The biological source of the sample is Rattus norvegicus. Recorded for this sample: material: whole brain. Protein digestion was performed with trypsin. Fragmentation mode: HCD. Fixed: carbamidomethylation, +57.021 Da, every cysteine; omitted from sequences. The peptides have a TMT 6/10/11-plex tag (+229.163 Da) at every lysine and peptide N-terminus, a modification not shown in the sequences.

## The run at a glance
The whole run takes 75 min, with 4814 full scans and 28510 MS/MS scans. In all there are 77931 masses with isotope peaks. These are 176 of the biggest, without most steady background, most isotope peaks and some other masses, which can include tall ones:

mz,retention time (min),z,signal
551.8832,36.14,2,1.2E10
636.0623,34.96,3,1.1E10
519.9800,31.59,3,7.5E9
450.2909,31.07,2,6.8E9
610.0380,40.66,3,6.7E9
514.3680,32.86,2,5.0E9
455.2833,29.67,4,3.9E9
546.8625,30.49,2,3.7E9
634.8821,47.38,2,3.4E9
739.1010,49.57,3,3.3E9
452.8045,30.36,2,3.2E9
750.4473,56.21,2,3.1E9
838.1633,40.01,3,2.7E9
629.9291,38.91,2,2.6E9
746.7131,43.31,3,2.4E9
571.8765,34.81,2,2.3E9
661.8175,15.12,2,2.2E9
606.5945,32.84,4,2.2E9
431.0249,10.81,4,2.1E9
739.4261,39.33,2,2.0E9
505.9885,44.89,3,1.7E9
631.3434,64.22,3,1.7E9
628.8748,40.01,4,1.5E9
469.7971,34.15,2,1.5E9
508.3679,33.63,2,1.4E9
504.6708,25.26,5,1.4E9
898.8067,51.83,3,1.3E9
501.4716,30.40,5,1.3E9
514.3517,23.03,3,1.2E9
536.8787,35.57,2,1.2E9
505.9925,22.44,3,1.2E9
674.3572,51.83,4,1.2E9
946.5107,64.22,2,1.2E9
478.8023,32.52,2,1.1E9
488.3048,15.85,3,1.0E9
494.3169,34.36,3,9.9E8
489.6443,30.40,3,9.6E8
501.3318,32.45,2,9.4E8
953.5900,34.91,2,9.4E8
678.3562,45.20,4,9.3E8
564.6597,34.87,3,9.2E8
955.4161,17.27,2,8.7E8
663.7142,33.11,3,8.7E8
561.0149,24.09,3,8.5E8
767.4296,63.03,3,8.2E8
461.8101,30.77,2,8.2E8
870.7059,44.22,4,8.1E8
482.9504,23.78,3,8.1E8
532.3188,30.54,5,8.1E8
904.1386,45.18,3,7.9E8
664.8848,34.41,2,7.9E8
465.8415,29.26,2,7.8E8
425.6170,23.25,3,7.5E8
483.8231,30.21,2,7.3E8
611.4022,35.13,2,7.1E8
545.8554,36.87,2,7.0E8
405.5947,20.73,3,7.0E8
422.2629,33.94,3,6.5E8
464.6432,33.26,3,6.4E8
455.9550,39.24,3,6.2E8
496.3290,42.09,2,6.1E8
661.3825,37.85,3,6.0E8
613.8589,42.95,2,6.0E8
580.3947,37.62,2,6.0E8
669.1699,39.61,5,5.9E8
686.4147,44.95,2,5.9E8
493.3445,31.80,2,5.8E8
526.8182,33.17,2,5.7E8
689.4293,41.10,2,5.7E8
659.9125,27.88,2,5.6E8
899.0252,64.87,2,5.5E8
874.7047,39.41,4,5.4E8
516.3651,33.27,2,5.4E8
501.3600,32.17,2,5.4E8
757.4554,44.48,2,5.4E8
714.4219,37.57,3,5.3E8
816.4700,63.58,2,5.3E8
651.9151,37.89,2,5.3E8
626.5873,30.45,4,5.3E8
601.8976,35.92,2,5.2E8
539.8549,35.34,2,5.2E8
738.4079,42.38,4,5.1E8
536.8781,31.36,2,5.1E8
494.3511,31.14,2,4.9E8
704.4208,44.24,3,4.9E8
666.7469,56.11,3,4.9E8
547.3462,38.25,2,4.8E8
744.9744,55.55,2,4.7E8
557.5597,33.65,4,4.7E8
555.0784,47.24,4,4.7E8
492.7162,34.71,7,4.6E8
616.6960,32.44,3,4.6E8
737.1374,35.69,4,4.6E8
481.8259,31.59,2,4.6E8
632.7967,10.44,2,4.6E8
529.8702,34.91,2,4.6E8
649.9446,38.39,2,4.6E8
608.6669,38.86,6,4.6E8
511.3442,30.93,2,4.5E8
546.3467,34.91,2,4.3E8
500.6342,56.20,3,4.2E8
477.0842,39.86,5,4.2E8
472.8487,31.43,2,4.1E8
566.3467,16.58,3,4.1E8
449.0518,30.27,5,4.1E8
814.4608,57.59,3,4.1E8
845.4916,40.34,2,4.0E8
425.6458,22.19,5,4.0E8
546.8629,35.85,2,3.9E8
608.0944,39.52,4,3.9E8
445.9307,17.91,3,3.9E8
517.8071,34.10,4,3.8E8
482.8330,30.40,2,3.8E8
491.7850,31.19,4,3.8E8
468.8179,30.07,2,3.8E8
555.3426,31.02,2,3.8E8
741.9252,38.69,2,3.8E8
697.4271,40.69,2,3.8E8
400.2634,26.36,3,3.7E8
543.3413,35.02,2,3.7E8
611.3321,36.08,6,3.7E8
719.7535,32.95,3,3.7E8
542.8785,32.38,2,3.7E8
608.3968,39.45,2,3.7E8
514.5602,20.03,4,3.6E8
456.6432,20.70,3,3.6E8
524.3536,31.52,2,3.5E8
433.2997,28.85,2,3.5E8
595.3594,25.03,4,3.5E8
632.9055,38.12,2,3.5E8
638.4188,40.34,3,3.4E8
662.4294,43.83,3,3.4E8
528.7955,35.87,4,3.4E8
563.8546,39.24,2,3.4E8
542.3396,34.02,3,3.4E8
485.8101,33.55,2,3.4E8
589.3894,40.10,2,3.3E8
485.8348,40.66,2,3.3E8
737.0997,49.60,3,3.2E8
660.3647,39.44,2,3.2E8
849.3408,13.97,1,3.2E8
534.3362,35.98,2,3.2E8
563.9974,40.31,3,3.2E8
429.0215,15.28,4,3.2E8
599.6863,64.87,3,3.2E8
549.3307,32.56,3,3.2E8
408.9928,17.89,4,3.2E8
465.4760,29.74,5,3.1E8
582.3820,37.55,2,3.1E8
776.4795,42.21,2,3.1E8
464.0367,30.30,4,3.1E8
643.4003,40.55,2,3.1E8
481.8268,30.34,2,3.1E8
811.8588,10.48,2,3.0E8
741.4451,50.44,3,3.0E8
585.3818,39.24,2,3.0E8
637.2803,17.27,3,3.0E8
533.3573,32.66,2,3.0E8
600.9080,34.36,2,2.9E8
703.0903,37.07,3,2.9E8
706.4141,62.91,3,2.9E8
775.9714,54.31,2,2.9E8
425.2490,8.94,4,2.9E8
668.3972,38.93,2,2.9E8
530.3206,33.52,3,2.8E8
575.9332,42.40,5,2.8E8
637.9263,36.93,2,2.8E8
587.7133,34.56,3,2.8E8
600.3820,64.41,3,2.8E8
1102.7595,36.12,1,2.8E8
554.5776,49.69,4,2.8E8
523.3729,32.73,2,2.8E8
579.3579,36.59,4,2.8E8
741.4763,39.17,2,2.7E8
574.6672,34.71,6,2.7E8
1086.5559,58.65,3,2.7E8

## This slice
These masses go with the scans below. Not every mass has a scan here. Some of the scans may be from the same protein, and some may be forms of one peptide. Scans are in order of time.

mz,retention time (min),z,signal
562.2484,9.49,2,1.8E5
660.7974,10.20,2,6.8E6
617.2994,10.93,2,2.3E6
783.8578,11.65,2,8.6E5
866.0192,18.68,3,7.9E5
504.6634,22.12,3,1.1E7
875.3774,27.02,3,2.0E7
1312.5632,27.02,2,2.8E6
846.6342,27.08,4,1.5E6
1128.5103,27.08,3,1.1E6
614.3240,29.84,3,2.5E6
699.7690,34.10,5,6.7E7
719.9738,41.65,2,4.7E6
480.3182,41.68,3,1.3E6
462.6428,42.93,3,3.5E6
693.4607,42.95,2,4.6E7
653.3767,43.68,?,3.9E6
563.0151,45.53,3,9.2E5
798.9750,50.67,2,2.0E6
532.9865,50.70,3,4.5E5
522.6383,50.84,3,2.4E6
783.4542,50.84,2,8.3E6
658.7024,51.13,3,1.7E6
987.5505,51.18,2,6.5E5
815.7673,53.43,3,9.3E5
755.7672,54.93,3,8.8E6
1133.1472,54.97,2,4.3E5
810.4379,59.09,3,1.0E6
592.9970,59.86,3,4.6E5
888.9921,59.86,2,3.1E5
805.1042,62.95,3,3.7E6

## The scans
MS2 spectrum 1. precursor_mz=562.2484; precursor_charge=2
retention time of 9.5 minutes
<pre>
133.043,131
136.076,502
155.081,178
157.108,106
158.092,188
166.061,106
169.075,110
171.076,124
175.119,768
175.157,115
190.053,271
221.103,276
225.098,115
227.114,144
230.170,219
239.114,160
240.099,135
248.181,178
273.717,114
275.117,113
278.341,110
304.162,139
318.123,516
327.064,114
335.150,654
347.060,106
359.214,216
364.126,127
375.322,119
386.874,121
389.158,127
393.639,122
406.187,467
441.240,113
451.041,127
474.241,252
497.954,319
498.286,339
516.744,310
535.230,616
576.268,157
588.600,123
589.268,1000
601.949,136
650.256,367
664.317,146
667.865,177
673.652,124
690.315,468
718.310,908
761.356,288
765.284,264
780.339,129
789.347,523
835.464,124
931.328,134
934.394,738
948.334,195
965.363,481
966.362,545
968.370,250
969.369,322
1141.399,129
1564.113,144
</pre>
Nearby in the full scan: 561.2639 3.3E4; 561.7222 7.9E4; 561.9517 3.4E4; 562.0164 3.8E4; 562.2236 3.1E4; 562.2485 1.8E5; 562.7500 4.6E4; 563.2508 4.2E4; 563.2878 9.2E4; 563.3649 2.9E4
Candidates:
#1 EDDEACR [0.99]
Protein: NAD(P)H pyrophosphatase NUDT13, mitochondrial (Nudt13, B2GV51)
What each peak is: imm(C(cam)) 133.043, y(1)-H2O 157.108, y(1)-NH3 158.092, y(1) 175.119, tag ion 230.170, y(2)-NH3 318.123, y(2) 335.150, b(1) 359.214, y(3)-NH3 389.158, y(3) 406.187, b(2) 474.241, y(4) 535.230, b(3) 589.268, y(5) 650.256, a(4) 690.315, b(4) 718.310, a(5) 761.356, y(6) 765.284, b(5) 789.347

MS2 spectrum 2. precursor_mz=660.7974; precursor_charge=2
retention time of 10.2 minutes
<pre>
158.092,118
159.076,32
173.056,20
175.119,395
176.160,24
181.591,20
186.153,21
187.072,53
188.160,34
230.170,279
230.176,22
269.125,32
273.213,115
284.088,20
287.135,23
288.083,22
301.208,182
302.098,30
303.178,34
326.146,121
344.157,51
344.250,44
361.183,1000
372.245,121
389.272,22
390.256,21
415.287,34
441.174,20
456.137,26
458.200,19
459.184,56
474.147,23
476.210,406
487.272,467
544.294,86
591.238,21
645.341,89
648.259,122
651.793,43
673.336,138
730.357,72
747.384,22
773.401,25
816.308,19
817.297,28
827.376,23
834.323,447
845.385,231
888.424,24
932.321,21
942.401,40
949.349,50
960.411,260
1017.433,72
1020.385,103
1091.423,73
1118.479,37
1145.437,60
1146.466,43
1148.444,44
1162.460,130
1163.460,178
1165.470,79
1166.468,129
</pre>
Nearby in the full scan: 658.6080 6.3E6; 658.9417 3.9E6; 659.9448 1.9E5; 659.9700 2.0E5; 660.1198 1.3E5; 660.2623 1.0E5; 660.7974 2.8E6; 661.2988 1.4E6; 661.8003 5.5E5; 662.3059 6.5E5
Candidates:
#1 AADGEGDDGER [0.99]
Protein: Voltage-dependent P/Q-type calcium channel subunit alpha (Cacna1a, A0A8I6B516)
What each peak is: y(1)-NH3 158.092, int(AD-CO) 159.076, int(DG) 173.056, y(1) 175.119, int(AD) 187.072, tag ion 230.170, a(1) 273.213, int(DGE-H2O) 284.088, y(2)-NH3 287.135, int(GDD) 288.083, b(1) 301.208, int(DGE) 302.098, y(3)-NH3 344.157, a(2) 344.250, y(3) 361.183, b(2) 372.245, y(4)-H2O 458.200, y(4)-NH3 459.184, y(4) 476.210, b(3) 487.272, b(4) 544.294, y(5) 591.238, a(5) 645.341, y(6) 648.259, precursor-H2O(2+) 651.793, b(5) 673.336, b(6) 730.357, y(8)-H2O 816.308, y(8)-NH3 817.297, b(7)-H2O 827.376, y(8) 834.323, b(7) 845.385, y(9)-NH3 932.321, b(8)-H2O 942.401, y(9) 949.349, b(8) 960.411, b(9) 1017.433, y(10) 1020.385, a(10) 1118.479, b(10) 1146.466

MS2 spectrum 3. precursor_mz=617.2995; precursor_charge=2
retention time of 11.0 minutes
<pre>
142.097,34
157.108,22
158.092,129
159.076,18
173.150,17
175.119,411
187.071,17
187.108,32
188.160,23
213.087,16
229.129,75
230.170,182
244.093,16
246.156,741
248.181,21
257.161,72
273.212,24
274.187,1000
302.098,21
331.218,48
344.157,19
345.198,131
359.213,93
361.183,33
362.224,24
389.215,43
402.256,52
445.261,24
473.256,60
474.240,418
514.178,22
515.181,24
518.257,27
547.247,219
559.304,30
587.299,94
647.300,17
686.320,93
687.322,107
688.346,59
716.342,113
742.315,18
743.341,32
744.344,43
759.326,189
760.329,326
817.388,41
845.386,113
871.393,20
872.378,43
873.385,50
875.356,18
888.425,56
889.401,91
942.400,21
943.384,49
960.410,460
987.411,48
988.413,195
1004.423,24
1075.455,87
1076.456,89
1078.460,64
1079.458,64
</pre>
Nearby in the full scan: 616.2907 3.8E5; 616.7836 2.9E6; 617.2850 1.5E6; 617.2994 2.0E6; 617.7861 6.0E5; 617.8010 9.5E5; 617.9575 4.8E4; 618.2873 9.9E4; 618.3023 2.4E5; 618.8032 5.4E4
Candidates:
#1 DQNEEDVR [0.99]
Protein: Cathepsin S (Ctss, Q02765)
What each peak is: y(1)-H2O 157.108, y(1)-NH3 158.092, y(1) 175.119, tag ion 230.170, int(NE) 244.093, y(2)-NH3 257.161, y(2) 274.187, b(1) 345.198, y(3) 389.215, a(2) 445.261, b(2) 473.256, y(4) 518.257, a(3) 559.304, b(3) 587.299, y(5) 647.300, a(4) 688.346, b(4) 716.342, a(5) 817.388, b(5) 845.386, y(7)-H2O 871.393, y(7)-NH3 872.378, y(7) 889.401, b(6)-H2O 942.400, b(6)-NH3 943.384, b(6) 960.410

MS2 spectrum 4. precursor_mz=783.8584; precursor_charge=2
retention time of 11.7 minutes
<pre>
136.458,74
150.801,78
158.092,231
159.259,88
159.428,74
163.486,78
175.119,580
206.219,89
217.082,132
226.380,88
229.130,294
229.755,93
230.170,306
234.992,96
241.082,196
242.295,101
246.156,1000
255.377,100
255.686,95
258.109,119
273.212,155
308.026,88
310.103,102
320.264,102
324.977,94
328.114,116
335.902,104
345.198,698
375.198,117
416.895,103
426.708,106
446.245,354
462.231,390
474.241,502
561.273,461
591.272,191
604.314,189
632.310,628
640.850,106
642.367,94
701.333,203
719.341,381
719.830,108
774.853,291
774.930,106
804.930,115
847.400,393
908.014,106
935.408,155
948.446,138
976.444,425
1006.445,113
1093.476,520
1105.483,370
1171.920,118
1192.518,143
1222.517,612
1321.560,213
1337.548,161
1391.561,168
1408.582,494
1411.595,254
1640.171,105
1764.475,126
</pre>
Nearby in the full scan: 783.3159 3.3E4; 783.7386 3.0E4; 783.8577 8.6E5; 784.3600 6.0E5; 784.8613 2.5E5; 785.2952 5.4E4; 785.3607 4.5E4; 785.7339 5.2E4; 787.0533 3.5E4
Candidates:
#1 DESASQEESEAR [0.99]
Protein: Vasodilator-stimulated phosphoprotein (Vasp, F7EWC1)
What each peak is: y(1)-NH3 158.092, y(1) 175.119, int(ES) 217.082, y(2)-NH3 229.130, tag ion 230.170, y(2) 246.156, int(QE) 258.109, b(1) 345.198, y(3) 375.198, a(2) 446.245, y(4) 462.231, b(2) 474.241, b(3) 561.273, y(5) 591.272, a(4) 604.314, b(4) 632.310, b(5)-H2O 701.333, b(5) 719.341, precursor-H2O(2+) 774.853, b(6) 847.400, y(8) 935.408, a(7) 948.446, b(7) 976.444, y(9) 1006.445, y(10) 1093.476, b(8) 1105.483, b(9) 1192.518, y(11) 1222.517, b(10) 1321.560

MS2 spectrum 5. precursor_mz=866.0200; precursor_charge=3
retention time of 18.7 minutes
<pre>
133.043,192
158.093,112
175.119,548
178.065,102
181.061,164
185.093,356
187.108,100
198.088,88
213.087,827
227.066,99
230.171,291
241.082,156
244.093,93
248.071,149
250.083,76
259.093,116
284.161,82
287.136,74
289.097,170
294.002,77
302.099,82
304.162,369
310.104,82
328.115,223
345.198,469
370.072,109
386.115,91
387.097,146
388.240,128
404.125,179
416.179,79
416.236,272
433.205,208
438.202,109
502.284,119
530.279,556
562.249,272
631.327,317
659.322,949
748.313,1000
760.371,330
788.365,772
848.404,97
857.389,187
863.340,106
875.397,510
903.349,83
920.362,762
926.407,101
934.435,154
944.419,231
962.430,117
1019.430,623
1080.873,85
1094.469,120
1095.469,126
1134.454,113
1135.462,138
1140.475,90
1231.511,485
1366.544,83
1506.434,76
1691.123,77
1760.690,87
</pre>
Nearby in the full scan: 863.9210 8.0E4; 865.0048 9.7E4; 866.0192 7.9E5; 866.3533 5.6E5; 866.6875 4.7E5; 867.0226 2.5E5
Candidates:
#1 DANEESSCQDPDVGDGEEEER [0.99]
Protein: LRR binding FLII interacting protein 1 (Lrrfip1, A0ABK0M8G1)
What each peak is: imm(C(cam)) 133.043, y(1)-NH3 158.093, y(1) 175.119, int(DP-CO) 185.093, int(DP) 213.087, tag ion 230.171, int(EE-H2O) 241.082, int(NE) 244.093, int(SC) 248.071, int(EE) 259.093, y(2)-NH3 287.136, int(CQ) 289.097, int(DGE) 302.099, y(2) 304.162, int(DPD) 328.115, b(1) 345.198, a(2) 388.240, int(CQD) 404.125, y(3)-NH3 416.179, b(2) 416.236, y(3) 433.205, a(3) 502.284, b(3) 530.279, y(4) 562.249, a(4) 631.327, b(4) 659.322, y(6) 748.313, a(5) 760.371, b(5) 788.365, b(6)-H2O 857.389, y(7) 863.340, b(6) 875.397, y(8) 920.362, a(7) 934.435, b(7)-H2O 944.419, b(7) 962.430, y(9) 1019.430, y(10) 1134.454, y(10) isotope 1135.462, y(11) 1231.511

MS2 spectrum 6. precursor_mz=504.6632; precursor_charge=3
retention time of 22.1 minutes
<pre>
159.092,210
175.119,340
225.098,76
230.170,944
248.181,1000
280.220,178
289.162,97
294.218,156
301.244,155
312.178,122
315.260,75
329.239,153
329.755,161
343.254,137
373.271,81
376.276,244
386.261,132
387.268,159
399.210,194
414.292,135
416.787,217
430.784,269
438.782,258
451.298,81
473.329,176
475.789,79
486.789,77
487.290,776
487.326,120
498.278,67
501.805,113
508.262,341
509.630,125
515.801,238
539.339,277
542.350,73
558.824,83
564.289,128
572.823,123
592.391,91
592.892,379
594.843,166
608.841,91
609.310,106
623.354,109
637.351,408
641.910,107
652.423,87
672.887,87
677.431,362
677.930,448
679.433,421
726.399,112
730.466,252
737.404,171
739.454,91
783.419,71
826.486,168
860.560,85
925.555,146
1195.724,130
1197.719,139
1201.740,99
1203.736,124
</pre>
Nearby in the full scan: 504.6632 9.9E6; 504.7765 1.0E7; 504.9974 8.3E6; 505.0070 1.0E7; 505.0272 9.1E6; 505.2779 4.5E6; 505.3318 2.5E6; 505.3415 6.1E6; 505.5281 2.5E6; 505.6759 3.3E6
Candidates:
#1 KVSSIYK [0.90]
Protein: Sodium channel protein type 2 subunit alpha (Scn2a, P04775)
What each peak is: tag ion 230.170, b(1)(2+) 294.218, y(1) 376.276, b(3)(2+) 387.268, b(4)(2+) 430.784, b(5)(2+) 487.326, y(2) 539.339, y(3) 652.423, y(4) 739.454, y(5) 826.486, b(4) 860.560, y(6) 925.555

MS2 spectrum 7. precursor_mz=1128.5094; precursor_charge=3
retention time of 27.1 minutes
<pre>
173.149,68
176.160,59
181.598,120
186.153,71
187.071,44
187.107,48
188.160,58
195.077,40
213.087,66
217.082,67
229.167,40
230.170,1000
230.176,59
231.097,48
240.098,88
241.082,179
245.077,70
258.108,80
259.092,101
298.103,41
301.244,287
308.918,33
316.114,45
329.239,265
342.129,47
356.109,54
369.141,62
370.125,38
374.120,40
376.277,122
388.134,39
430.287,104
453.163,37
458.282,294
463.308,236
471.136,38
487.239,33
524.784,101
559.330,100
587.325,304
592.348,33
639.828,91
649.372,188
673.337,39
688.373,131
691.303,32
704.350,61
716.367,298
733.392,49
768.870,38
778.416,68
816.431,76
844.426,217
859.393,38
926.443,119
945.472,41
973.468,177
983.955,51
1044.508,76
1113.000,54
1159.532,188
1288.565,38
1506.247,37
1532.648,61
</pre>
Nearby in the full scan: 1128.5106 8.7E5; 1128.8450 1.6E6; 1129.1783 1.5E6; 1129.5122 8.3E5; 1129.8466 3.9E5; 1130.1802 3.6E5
Candidates:
#1 VEEEQEADEEDVSEEETENREGESK [0.99]
Protein: Thioredoxin-related transmembrane protein 1 (Tmx1, A0A8I6A1Z5)
What each peak is: int(AD) 187.071, int(VS) 187.107, int(ET-H2O) 213.087, int(SE) 217.082, tag ion 230.170, int(ET) 231.097, int(EQ-H2O) 240.098, int(EE-H2O) 241.082, int(DE) 245.077, int(EQ) 258.108, int(EE) 259.092, int(EAD-H2O) 298.103, a(1) 301.244, int(EAD) 316.114, b(1) 329.239, int(DEE-H2O) 356.109, int(EEE-H2O) 370.125, int(DEE) 374.120, y(1) 376.277, int(EEE) 388.134, a(2) 430.287, b(2) 458.282, y(2) 463.308, y(7)(2+) 524.784, a(3) 559.330, b(3) 587.325, y(3) 592.348, y(9)(2+) 639.828, y(4) 649.372, a(4) 688.373, y(10)(2+) 704.350, b(4) 716.367, y(11)(2+) 768.870, y(5) 778.416, a(5) 816.431, b(5) 844.426, y(14)(2+) 926.443, a(6) 945.472, b(6) 973.468, y(15)(2+) 983.955, b(7) 1044.508, y(17)(2+) 1113.000, b(8) 1159.532, b(9) 1288.565, b(11) 1532.648

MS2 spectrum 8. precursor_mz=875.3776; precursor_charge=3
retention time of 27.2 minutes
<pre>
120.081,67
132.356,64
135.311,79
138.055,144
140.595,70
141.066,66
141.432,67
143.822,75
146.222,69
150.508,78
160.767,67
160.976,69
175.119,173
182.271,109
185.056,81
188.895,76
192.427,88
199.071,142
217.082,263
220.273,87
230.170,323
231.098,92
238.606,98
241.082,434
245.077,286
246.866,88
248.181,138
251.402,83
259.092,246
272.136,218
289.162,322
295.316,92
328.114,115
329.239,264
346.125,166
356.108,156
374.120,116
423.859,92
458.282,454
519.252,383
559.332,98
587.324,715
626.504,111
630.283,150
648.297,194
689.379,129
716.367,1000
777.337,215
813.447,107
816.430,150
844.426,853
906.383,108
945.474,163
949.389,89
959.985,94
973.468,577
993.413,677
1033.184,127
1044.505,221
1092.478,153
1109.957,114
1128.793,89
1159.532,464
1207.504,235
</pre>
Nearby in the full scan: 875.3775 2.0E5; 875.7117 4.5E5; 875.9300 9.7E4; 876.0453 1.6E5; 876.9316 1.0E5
Relative to scan 7, this peptide measures about 759.40 Da lighter. Recurring here: that scan's b(1), b(2), b(3), b(4), b(5), b(6), b(7) and b(8).
Candidates:
#1 VEEEQEADEEDVSEEETENR [0.99]
Protein: Thioredoxin-related transmembrane protein 1 (Tmx1, A0A8I6A1Z5)
What each peak is: y(1) 175.119, int(SE-H2O) 199.071, int(SE) 217.082, tag ion 230.170, int(ET) 231.098, int(EE-H2O) 241.082, int(DE) 245.077, int(EE) 259.092, y(2)-NH3 272.136, y(2) 289.162, int(SEE-H2O) 328.114, b(1) 329.239, int(SEE) 346.125, int(DEE-H2O) 356.108, int(DEE) 374.120, b(2) 458.282, y(4) 519.252, a(3) 559.332, b(3) 587.324, y(5)-H2O 630.283, y(5) 648.297, b(4) 716.367, y(6) 777.337, a(5) 816.430, b(5) 844.426, y(7) 906.383, a(6) 945.474, b(6) 973.468, y(8) 993.413, b(7) 1044.505, y(9) 1092.478, b(8) 1159.532, y(10) 1207.504

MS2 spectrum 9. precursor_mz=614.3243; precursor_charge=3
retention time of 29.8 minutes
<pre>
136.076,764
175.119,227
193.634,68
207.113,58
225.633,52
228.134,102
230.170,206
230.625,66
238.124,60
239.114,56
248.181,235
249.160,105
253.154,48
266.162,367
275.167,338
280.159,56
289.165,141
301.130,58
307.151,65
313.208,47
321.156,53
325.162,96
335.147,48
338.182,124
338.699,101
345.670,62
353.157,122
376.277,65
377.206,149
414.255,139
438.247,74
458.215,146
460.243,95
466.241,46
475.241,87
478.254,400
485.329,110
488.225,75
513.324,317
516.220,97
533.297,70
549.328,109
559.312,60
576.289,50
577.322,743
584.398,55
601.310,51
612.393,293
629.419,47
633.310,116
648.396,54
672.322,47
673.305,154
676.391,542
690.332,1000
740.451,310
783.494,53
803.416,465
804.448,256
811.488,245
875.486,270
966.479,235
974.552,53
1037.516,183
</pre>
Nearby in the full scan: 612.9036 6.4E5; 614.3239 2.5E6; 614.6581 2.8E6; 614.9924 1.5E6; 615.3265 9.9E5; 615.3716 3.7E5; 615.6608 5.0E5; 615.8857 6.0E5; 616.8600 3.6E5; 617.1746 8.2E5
Candidates:
#1 M(ox)TVVQAYIGGTHYR [0.99]
Protein: Plasma membrane calcium-transporting ATPase 4 (Atp2b4, Q64542)
What each peak is: imm(Y) 136.076, y(1) 175.119, int(VQ) 228.134, tag ion 230.170, y(3)(2+) 238.124, int(TH) 239.114, int(HY) 301.130, y(2)-NH3 321.156, y(2) 338.182, y(6)(2+) 345.670, int(GGTH) 353.157, b(1) 377.206, b(2)-CH4SO 414.255, y(3)-NH3 458.215, b(2)-H2O 460.243, y(3) 475.241, b(2) 478.254, b(3)-CH4SO 513.324, a(3) 549.328, b(3)-H2O 559.312, y(4) 576.289, b(3) 577.322, b(4)-CH4SO 612.393, y(5) 633.310, a(4) 648.396, y(6)-H2O 672.322, y(6)-NH3 673.305, b(4) 676.391, y(6) 690.332, b(5)-CH4SO 740.451, y(7) 803.416, b(5) 804.448, b(6)-CH4SO 811.488, b(6) 875.486, y(8) 966.479, b(7)-CH4SO 974.552, y(9) 1037.516

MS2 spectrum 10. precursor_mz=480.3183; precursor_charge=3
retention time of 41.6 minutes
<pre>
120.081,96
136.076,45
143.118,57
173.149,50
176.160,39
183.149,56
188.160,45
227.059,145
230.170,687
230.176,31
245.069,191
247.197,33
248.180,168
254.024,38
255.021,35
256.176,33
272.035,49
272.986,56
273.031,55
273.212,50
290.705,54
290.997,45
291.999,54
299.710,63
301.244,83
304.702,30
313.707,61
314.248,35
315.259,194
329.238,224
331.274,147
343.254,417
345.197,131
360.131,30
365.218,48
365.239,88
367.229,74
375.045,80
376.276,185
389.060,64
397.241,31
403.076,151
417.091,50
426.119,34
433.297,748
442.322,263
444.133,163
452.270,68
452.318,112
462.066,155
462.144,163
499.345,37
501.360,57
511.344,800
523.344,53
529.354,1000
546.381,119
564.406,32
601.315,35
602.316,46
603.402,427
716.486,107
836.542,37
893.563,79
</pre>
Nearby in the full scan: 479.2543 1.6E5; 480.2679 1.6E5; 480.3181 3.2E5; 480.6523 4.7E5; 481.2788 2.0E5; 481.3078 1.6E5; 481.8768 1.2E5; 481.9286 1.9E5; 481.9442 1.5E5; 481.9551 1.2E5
Candidates:
#1 VISPPLGLGK [0.99]
Protein: Voltage-dependent P/Q-type calcium channel subunit alpha (Cacna1a, A0A8I6B516)
What each peak is: tag ion 230.170, a(1) 301.244, b(1) 329.238, int(PPLG) 365.218, y(1) 376.276, y(2) 433.297, b(2) 442.322, a(3) 501.360, b(3)-H2O 511.344, b(3) 529.354, y(3) 546.381, y(4) 603.402, y(5) 716.486, b(6) 836.542, b(7) 893.563

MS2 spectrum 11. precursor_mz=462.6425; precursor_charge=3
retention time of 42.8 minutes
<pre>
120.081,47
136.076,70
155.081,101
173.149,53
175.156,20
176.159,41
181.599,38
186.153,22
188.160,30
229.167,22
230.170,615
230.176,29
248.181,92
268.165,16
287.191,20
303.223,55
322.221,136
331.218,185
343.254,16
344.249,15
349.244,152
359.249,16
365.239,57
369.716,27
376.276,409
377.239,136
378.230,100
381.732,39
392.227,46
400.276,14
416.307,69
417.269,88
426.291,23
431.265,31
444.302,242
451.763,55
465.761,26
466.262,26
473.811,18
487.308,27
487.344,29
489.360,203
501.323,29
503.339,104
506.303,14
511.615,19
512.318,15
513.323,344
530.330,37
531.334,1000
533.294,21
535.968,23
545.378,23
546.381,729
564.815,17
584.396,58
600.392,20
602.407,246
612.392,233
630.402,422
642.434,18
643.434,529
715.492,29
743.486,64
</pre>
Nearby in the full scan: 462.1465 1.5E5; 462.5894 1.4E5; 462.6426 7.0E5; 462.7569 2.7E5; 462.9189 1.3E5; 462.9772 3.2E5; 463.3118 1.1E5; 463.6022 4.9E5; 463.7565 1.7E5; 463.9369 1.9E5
Candidates:
#1 TISVIPGLK [0.99]
Protein: Sodium channel protein type 2 subunit alpha (Scn2a, P04775) (or a close relative)
What each peak is: int(PG) 155.081, tag ion 230.170, int(IPG) 268.165, a(1) 303.223, y(4)(2+) 322.221, b(1) 331.218, y(1)-NH3 359.249, y(1) 376.276, a(2) 416.307, b(2)-H2O 426.291, b(2) 444.302, y(2) 489.360, a(3) 503.339, b(3)-H2O 513.323, b(3) 531.334, y(3) 546.381, a(4) 602.407, b(4)-H2O 612.392, b(4) 630.402, y(4) 643.434, a(5) 715.492, b(5) 743.486

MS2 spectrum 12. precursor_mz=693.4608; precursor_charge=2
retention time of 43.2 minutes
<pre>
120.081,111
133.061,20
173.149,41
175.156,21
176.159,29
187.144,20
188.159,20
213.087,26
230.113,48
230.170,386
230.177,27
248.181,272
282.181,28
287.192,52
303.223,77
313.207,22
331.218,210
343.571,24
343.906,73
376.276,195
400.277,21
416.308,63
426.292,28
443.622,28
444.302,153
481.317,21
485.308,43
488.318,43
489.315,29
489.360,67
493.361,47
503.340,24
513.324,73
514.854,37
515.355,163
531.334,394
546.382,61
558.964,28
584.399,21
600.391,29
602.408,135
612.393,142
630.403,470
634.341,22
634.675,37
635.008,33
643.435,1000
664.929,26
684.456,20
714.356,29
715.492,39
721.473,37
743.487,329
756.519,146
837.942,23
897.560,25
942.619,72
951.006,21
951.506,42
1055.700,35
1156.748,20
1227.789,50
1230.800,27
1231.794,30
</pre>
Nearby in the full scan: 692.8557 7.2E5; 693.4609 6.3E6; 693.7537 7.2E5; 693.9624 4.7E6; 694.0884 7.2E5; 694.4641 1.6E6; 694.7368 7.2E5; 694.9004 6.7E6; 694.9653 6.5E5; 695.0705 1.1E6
The same neutral mass as scan 11, in a different charge state and at about the same time. Shared peaks include that scan's b(2), b(3), b(4), b(5), y(1), y(2), y(3) and y(4).
Candidates:
#1 TISVIPGLK [0.99]
Protein: Sodium channel protein type 2 subunit alpha (Scn2a, P04775) (or a close relative)
What each peak is: tag ion 230.170, a(1) 303.223, b(1) 331.218, y(1) 376.276, a(2) 416.308, b(2)-H2O 426.292, b(2) 444.302, y(2) 489.360, a(3) 503.340, b(3)-H2O 513.324, b(3) 531.334, y(3) 546.382, a(4) 602.408, b(4)-H2O 612.393, b(4) 630.403, y(4) 643.435, precursor-H2O(2+) 684.456, a(5) 715.492, b(5) 743.487, y(5) 756.519, b(7) 897.560, y(7) 942.619, y(8) 1055.700

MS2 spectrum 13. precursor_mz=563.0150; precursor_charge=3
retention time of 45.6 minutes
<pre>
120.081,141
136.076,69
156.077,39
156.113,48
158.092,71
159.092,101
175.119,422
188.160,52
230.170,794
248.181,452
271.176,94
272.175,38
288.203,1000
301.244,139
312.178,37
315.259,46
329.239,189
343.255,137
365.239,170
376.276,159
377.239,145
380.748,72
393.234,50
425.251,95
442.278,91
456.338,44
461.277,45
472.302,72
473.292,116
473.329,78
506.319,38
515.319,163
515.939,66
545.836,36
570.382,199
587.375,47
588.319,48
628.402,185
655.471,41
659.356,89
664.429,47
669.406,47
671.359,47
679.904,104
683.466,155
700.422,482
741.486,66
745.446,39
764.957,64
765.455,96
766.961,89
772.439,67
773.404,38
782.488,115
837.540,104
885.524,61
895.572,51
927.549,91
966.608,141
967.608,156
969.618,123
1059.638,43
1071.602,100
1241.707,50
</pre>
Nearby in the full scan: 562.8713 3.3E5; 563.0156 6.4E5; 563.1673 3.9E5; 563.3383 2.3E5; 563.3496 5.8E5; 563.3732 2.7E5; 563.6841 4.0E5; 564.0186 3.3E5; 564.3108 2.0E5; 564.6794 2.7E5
Candidates:
#1 VWLLADKDLR [0.99]
Protein: RNA polymerase II-associated protein 1 (Rpap1, Q3T1I9)
What each peak is: y(1)-NH3 158.092, imm(W) 159.092, y(1) 175.119, tag ion 230.170, y(2)-NH3 271.176, y(2) 288.203, a(1) 301.244, b(1) 329.239, y(4)(2+) 380.748, b(2) 515.319, int(DKD) 588.319, b(3) 628.402, int(ADKD) 659.356, y(9)(2+) 679.904, b(8)(2+) 700.422, b(4) 741.486, b(6) 927.549, y(7) 1059.638

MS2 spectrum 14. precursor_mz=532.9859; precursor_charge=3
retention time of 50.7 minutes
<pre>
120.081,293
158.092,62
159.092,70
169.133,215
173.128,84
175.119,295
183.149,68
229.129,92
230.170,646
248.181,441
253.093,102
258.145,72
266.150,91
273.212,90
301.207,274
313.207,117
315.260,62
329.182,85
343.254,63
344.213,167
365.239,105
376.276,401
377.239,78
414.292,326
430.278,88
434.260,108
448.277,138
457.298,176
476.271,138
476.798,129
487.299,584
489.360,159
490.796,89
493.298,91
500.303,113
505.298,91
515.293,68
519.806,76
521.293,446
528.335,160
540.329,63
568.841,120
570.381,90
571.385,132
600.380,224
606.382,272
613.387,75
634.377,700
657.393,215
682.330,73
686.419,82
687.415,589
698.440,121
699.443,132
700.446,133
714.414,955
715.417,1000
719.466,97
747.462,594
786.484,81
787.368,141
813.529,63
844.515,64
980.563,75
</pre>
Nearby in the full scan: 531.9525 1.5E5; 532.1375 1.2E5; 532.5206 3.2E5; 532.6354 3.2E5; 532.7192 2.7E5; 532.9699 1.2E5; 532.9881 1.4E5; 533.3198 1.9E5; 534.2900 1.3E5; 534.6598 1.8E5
Candidates:
#1 ALWGGPVSLGAIAR [0.99]
Protein: Pecanex-like protein (Pcnx3, D3ZSQ1)
What each peak is: y(1)-NH3 158.092, imm(W) 159.092, y(1) 175.119, y(2)-NH3 229.129, tag ion 230.170, int(SLG) 258.145, a(1) 273.212, b(1) 301.207, int(SLGA) 329.182, y(7)(2+) 344.213, b(2) 414.292, y(4) 430.278, y(5) 487.299, b(4) 657.393, a(5) 686.419, y(7) 687.415, b(5) 714.414, y(8) 786.484

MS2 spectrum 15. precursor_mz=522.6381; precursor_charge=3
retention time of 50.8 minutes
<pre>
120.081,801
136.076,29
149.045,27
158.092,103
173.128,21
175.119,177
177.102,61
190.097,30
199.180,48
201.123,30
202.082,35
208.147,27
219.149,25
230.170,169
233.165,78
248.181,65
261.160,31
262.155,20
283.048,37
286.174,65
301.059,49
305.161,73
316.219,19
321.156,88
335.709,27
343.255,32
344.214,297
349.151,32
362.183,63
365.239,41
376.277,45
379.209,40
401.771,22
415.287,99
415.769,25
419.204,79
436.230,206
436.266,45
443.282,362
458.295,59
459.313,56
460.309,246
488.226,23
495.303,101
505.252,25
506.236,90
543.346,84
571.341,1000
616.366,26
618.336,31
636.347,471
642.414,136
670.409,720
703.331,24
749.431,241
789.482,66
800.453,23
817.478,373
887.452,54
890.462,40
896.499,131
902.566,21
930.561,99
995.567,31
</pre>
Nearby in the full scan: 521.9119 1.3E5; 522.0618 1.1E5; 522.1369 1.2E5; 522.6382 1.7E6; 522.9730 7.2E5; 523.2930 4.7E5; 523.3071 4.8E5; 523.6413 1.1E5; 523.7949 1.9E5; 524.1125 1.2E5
Candidates:
#1 NVQVFLISGGFR [0.99]
Protein: Phosphoserine phosphatase (Psph, Q5M819)
What each peak is: imm(F) 120.081, y(1)-NH3 158.092, int(IS-CO) 173.128, y(1) 175.119, int(IS) 201.123, int(SGG) 202.082, tag ion 230.170, int(FL-CO) 233.165, int(FL) 261.160, y(2)-NH3 305.161, a(1) 316.219, b(1) 344.214, int(SGGF) 349.151, y(3)-NH3 362.183, y(3) 379.209, a(2) 415.287, y(4)-NH3 419.204, y(4) 436.230, b(2) 443.282, y(5)-H2O 505.252, y(5)-NH3 506.236, a(3) 543.346, b(3) 571.341, y(6)-H2O 618.336, y(6) 636.347, a(4) 642.414, b(4) 670.409, y(7) 749.431, a(5) 789.482, b(5)-NH3 800.453, b(5) 817.478, y(8) 896.499, a(6) 902.566, b(6) 930.561, y(9) 995.567

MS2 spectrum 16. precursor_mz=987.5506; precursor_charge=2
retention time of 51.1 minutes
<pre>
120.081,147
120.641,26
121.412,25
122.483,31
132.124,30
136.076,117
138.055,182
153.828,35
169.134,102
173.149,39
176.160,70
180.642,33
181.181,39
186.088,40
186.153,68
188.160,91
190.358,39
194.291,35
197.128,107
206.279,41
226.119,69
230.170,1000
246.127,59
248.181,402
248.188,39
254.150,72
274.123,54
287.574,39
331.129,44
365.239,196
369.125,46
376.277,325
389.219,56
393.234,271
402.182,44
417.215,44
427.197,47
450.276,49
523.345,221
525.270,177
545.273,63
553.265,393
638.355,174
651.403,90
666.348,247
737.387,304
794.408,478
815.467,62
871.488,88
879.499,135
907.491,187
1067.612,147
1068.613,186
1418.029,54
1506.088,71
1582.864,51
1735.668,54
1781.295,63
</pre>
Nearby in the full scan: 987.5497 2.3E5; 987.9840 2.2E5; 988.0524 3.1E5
Candidates:
#1 YCLAGLPVGYQFK [0.99]
Protein: Sidekick cell adhesion molecule 2 (Sdk2, A0A0G2K999)
What each peak is: imm(F) 120.081, imm(Y) 136.076, int(PV-CO) 169.134, int(PV) 197.128, tag ion 230.170, int(CL-CO) 246.127, int(PVG) 254.150, int(CL) 274.123, a(1) 365.239, y(1) 376.277, b(1) 393.234, int(CLAG) 402.182, int(PVGY) 417.215, y(2) 523.345, a(2) 525.270, int(PVGYQ) 545.273, b(2) 553.265, a(3) 638.355, y(3) 651.403, b(3) 666.348, b(4) 737.387, b(5) 794.408, y(5) 871.488, a(6) 879.499, b(6) 907.491, y(7) 1067.612, y(7) isotope 1068.613

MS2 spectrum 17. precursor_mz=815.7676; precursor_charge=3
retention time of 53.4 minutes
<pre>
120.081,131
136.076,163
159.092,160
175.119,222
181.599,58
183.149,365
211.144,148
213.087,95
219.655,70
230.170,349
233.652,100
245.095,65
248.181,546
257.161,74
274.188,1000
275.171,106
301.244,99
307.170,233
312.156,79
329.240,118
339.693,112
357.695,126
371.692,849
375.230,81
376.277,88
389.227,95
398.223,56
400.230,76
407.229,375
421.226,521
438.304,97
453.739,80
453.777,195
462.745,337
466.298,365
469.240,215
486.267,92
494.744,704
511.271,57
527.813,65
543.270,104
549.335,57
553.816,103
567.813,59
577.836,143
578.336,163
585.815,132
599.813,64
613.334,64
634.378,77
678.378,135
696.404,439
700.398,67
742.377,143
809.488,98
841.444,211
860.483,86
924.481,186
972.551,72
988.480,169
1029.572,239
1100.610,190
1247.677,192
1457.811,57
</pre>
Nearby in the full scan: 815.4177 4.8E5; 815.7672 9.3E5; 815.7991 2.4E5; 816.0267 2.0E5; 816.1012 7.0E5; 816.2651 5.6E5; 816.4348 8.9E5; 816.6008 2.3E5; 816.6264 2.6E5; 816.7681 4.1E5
Candidates:
#1 VHM(ox)EVM(ox)PLFAGYLPLPDVR [0.99]
Protein: Trafficking protein particle complex subunit 10 (Trappc10, F1MAQ4)
What each peak is: imm(F) 120.081, imm(Y) 136.076, y(1) 175.119, int(PL-CO) 183.149, int(PL) 211.144, int(PD) 213.087, tag ion 230.170, b(2)(2+) 233.652, int(M(ox)P) 245.095, y(2)-NH3 257.161, y(2) 274.188, a(1) 301.244, b(3)(2+) 307.170, int(PDV) 312.156, b(1) 329.240, b(4)(2+) 371.692, b(5)(2+) 421.226, a(2) 438.304, b(2) 466.298, y(4)-NH3 469.240, y(4) 486.267, b(6)(2+) 494.744, b(7)(2+) 543.270, b(3)-CH4SO 549.335, b(8)(2+) 599.813, b(3) 613.334, b(4)-CH4SO 678.378, y(6) 696.404, b(4) 742.377, y(7) 809.488, b(5) 841.444, b(6)-CH4SO 924.481, y(8) 972.551, b(6) 988.480, y(9) 1029.572, y(10) 1100.610, y(11) 1247.677, y(13) 1457.811

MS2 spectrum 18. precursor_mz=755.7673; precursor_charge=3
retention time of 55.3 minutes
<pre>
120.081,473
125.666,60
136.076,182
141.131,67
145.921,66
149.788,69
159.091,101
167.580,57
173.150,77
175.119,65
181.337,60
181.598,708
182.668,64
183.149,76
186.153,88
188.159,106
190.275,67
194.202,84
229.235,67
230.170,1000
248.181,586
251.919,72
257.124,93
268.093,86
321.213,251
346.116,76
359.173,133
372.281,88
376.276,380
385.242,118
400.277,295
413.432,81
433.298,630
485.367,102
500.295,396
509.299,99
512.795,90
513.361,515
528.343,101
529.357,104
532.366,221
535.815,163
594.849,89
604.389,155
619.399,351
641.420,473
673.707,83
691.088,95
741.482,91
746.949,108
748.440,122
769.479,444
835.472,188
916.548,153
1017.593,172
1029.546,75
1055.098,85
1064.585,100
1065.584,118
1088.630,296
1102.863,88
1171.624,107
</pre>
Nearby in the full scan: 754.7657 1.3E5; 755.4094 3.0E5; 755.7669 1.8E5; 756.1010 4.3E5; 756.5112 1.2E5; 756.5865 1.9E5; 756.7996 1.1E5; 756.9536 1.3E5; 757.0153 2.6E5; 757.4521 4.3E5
Candidates:
#1 GLIQQFTAITGASESVGK [0.99]
Protein: UBX domain-containing protein 7 (Ubxn7, A6IRS3)
What each peak is: imm(F) 120.081, tag ion 230.170, int(QQ) 257.124, a(2) 372.281, y(1) 376.276, b(2) 400.277, y(2) 433.298, a(3) 485.367, b(3) 513.361, y(3) 532.366, y(4) 619.399, b(4) 641.420, a(5) 741.482, y(5) 748.440, b(5) 769.479, y(6) 835.472, b(6) 916.548, b(7) 1017.593, y(9) 1064.585, y(9) isotope 1065.584, b(8) 1088.630

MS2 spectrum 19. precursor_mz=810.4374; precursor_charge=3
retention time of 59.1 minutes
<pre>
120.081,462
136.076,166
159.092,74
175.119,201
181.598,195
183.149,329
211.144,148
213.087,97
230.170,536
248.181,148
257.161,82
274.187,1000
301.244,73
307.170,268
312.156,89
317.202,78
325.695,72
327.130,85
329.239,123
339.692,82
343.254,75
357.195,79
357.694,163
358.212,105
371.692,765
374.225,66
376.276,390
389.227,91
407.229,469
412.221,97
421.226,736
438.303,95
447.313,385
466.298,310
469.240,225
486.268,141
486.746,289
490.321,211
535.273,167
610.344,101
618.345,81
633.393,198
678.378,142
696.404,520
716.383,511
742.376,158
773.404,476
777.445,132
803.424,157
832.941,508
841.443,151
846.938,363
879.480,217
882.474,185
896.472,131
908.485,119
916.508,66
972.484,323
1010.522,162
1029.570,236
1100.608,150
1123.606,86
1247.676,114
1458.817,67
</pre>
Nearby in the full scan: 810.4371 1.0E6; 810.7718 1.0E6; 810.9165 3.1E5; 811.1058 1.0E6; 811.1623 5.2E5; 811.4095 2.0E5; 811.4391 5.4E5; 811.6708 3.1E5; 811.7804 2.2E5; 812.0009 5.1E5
Compared with scan 17, the neutral mass is about 15.99 Da lighter. Recurring here: scan 17's b(5)(2+), y(1), y(2), y(4), y(6), y(9), y(10) and y(11). Moved by the same mass, divided by the ion's charge: scan 17's b(6) to 972.484, b(6)(2+) to 486.746, b(7)(2+) to 535.273.
Candidates:
#1 VHM(ox)EVMPLFAGYLPLPDVR [0.99]
Protein: Trafficking protein particle complex subunit 10 (Trappc10, F1MAQ4)
What each peak is: imm(F) 120.081, imm(Y) 136.076, y(1) 175.119, int(PL-CO) 183.149, int(PL) 211.144, int(PD) 213.087, tag ion 230.170, y(2)-NH3 257.161, y(2) 274.187, a(1) 301.244, b(3)(2+) 307.170, int(PDV) 312.156, b(1) 329.239, int(PLF) 358.212, b(4)(2+) 371.692, b(5)-H2O(2+) 412.221, b(5)(2+) 421.226, a(2) 438.303, b(2) 466.298, y(4)-NH3 469.240, y(4) 486.268, b(6)(2+) 486.746, b(7)(2+) 535.273, b(4)-CH4SO 678.378, y(6) 696.404, b(4) 742.376, b(5)-CH4SO 777.445, b(5) 841.443, b(6)-CH4SO 908.485, b(6) 972.484, y(9) 1029.570, y(10) 1100.608, y(11) 1247.676

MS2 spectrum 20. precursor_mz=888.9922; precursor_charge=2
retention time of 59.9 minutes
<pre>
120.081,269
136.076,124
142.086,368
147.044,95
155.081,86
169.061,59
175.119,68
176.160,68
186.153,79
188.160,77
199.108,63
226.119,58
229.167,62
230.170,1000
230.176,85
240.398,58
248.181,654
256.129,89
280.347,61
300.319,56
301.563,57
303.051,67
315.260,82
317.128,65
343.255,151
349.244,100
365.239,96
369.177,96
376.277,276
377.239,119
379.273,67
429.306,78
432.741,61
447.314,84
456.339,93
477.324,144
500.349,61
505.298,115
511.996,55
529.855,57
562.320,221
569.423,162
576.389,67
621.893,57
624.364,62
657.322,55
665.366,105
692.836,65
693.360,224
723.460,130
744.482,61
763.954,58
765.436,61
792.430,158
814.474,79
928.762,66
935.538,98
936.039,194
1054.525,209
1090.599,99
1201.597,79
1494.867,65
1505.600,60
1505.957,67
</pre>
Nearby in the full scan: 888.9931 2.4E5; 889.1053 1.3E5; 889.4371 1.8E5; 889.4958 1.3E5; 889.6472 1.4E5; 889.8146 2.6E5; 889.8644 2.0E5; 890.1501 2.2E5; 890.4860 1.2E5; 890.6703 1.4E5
Candidates:
#1 FQGMVFDFVTK [0.99]
Protein: Sodium channel protein type 2 subunit alpha (Scn2a, P04775)
What each peak is: imm(F) 120.081, tag ion 230.170, int(QGM) 317.128, a(1) 349.244, y(1) 376.277, b(1) 377.239, y(2) 477.324, b(2) 505.298, b(3) 562.320, y(3) 576.389, a(4) 665.366, b(4) 693.360, y(4) 723.460, b(5) 792.430, b(7) 1054.525, b(8) 1201.597

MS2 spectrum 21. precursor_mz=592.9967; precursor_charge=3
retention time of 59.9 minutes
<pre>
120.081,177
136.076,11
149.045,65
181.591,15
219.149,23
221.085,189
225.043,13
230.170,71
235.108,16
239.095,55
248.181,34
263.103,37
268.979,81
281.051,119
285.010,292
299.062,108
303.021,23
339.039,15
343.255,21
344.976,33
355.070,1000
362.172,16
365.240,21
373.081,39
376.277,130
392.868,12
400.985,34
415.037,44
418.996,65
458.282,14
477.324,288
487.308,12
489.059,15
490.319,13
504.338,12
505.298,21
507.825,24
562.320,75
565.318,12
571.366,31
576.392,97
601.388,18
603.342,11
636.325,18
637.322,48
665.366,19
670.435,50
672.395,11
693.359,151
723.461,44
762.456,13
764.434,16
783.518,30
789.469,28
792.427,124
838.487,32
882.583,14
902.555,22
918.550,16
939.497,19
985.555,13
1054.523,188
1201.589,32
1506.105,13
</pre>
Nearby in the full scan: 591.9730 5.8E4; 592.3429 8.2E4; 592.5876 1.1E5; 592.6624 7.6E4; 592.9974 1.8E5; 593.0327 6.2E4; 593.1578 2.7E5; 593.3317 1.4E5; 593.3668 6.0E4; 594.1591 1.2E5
Same neutral mass as scan 20, in a different charge state and at about the same time. Shared peaks include scan 20's b(4), b(5), b(7), b(8), y(1), y(2), y(3) and y(4).
Candidates:
#1 FQGMVFDFVTK [0.99]
Protein: Sodium channel protein type 2 subunit alpha (Scn2a, P04775)
What each peak is: imm(F) 120.081, tag ion 230.170, int(VFD) 362.172, y(1) 376.277, y(2) 477.324, b(2) 505.298, b(3) 562.320, y(3) 576.392, a(4) 665.366, b(4) 693.359, y(4) 723.461, a(5) 764.434, b(5) 792.427, y(5) 838.487, b(6) 939.497, y(6) 985.555, b(7) 1054.523, b(8) 1201.589

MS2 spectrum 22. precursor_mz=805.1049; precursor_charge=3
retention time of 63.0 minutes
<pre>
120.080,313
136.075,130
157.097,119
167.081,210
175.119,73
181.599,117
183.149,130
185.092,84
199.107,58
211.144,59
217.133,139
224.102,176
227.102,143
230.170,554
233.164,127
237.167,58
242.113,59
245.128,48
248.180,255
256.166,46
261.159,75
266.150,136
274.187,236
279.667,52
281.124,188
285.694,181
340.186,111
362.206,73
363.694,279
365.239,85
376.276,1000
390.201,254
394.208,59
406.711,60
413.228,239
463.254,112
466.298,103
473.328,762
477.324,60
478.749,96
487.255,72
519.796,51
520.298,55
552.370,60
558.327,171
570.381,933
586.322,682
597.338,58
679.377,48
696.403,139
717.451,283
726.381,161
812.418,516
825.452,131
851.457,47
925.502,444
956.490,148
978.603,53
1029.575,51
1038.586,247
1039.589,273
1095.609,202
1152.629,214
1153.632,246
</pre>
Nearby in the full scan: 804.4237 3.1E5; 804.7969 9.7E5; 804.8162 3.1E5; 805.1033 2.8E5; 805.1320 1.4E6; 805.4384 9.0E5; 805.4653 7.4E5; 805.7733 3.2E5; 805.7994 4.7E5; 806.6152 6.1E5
Compared with scan 19, this peptide measures about 16.00 Da lighter. Recurring here: that scan's b(2), y(1), y(2), y(6) and y(9). Moved by the same mass, divided by the ion's charge: scan 19's b(4) to 726.381, b(4)(2+) to 363.694, b(5) to 825.452, b(5)(2+) to 413.228, b(6) to 956.490.
Candidates:
#1 VHMEVMPLFAGYLPLPDVR [0.99]
Protein: Trafficking protein particle complex subunit 10 (Trappc10, F1MAQ4)
What each peak is: imm(F) 120.080, imm(Y) 136.075, y(1) 175.119, tag ion 230.170, y(2) 274.187, b(4)(2+) 363.694, b(5)(2+) 413.228, b(2) 466.298, b(6)(2+) 478.749, b(3) 597.338, y(6)-NH3 679.377, y(6) 696.403, b(4) 726.381, b(5) 825.452, b(6) 956.490, y(9) 1029.575

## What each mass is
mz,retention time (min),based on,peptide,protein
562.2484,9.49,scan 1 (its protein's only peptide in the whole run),EDDEACR,Nudt13 (rests on one peptide)
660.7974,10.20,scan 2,AADGEGDDGER,Cacna1a
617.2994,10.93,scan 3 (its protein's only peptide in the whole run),DQNEEDVR,Ctss (rests on one peptide)
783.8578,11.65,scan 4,DESASQEESEAR,Vasp
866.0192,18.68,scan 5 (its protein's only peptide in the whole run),DANEESSCQDPDVGDGEEEER,Lrrfip1 (rests on one peptide)
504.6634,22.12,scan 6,KVSSIYK,Scn2a
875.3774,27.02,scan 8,VEEEQEADEEDVSEEETENR,Tmx1
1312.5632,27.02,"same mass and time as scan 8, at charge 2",VEEEQEADEEDVSEEETENR,Tmx1
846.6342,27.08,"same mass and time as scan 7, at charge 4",VEEEQEADEEDVSEEETENREGESK,Tmx1
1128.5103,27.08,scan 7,VEEEQEADEEDVSEEETENREGESK,Tmx1
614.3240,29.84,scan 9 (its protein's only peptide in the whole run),M(ox)TVVQAYIGGTHYR,Atp2b4 (rests on one peptide)
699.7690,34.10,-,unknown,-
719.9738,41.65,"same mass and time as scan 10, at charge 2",VISPPLGLGK,Cacna1a
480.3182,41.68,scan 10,VISPPLGLGK,Cacna1a
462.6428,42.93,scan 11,TISVIPGLK,Scn2a (or a close relative)
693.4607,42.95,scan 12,TISVIPGLK,Scn2a (or a close relative)
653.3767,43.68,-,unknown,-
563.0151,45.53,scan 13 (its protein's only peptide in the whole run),VWLLADKDLR,Rpap1 (rests on one peptide)
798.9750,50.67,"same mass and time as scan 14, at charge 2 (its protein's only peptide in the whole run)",ALWGGPVSLGAIAR,Pcnx3 (rests on one peptide)
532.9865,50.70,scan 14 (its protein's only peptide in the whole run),ALWGGPVSLGAIAR,Pcnx3 (rests on one peptide)
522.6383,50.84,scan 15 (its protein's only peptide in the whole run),NVQVFLISGGFR,Psph (rests on one peptide)
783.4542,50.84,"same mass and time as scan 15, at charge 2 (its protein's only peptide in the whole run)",NVQVFLISGGFR,Psph (rests on one peptide)
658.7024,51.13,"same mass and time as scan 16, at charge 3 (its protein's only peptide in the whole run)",YCLAGLPVGYQFK,Sdk2 (rests on one peptide)
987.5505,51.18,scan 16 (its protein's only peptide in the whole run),YCLAGLPVGYQFK,Sdk2 (rests on one peptide)
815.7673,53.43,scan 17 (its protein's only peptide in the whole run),VHM(ox)EVM(ox)PLFAGYLPLPDVR,Trappc10 (rests on one peptide)
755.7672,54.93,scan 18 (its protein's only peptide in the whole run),GLIQQFTAITGASESVGK,Ubxn7 (rests on one peptide)
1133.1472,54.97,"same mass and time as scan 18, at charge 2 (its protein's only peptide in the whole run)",GLIQQFTAITGASESVGK,Ubxn7 (rests on one peptide)
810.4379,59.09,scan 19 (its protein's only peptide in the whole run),VHM(ox)EVMPLFAGYLPLPDVR,Trappc10 (rests on one peptide)
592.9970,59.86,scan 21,FQGMVFDFVTK,Scn2a
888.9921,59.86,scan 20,FQGMVFDFVTK,Scn2a
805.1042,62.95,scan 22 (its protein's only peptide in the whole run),VHMEVMPLFAGYLPLPDVR,Trappc10 (rests on one peptide)

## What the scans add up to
- Scans 2 and 10: 2 peptides of Voltage-dependent P/Q-type calcium channel subunit alpha (Cacna1a, A0A8I6B516). These scans cover residues 925-935 and 1780-1789 of its 2339 residues.
- Scans 6, 11, 12, 20 and 21: 3 peptides of Sodium channel protein type 2 subunit alpha (Scn2a, P04775). These scans cover residues 227-235, 1520-1530 and 1927-1933 of its 2005 residues. 1 of the peptides could also come from a close relative.
- Scans 7 and 8: 2 peptides of Thioredoxin-related transmembrane protein 1 (Tmx1, A0A8I6A1Z5). These scans cover residues 303-327 of its 348 residues.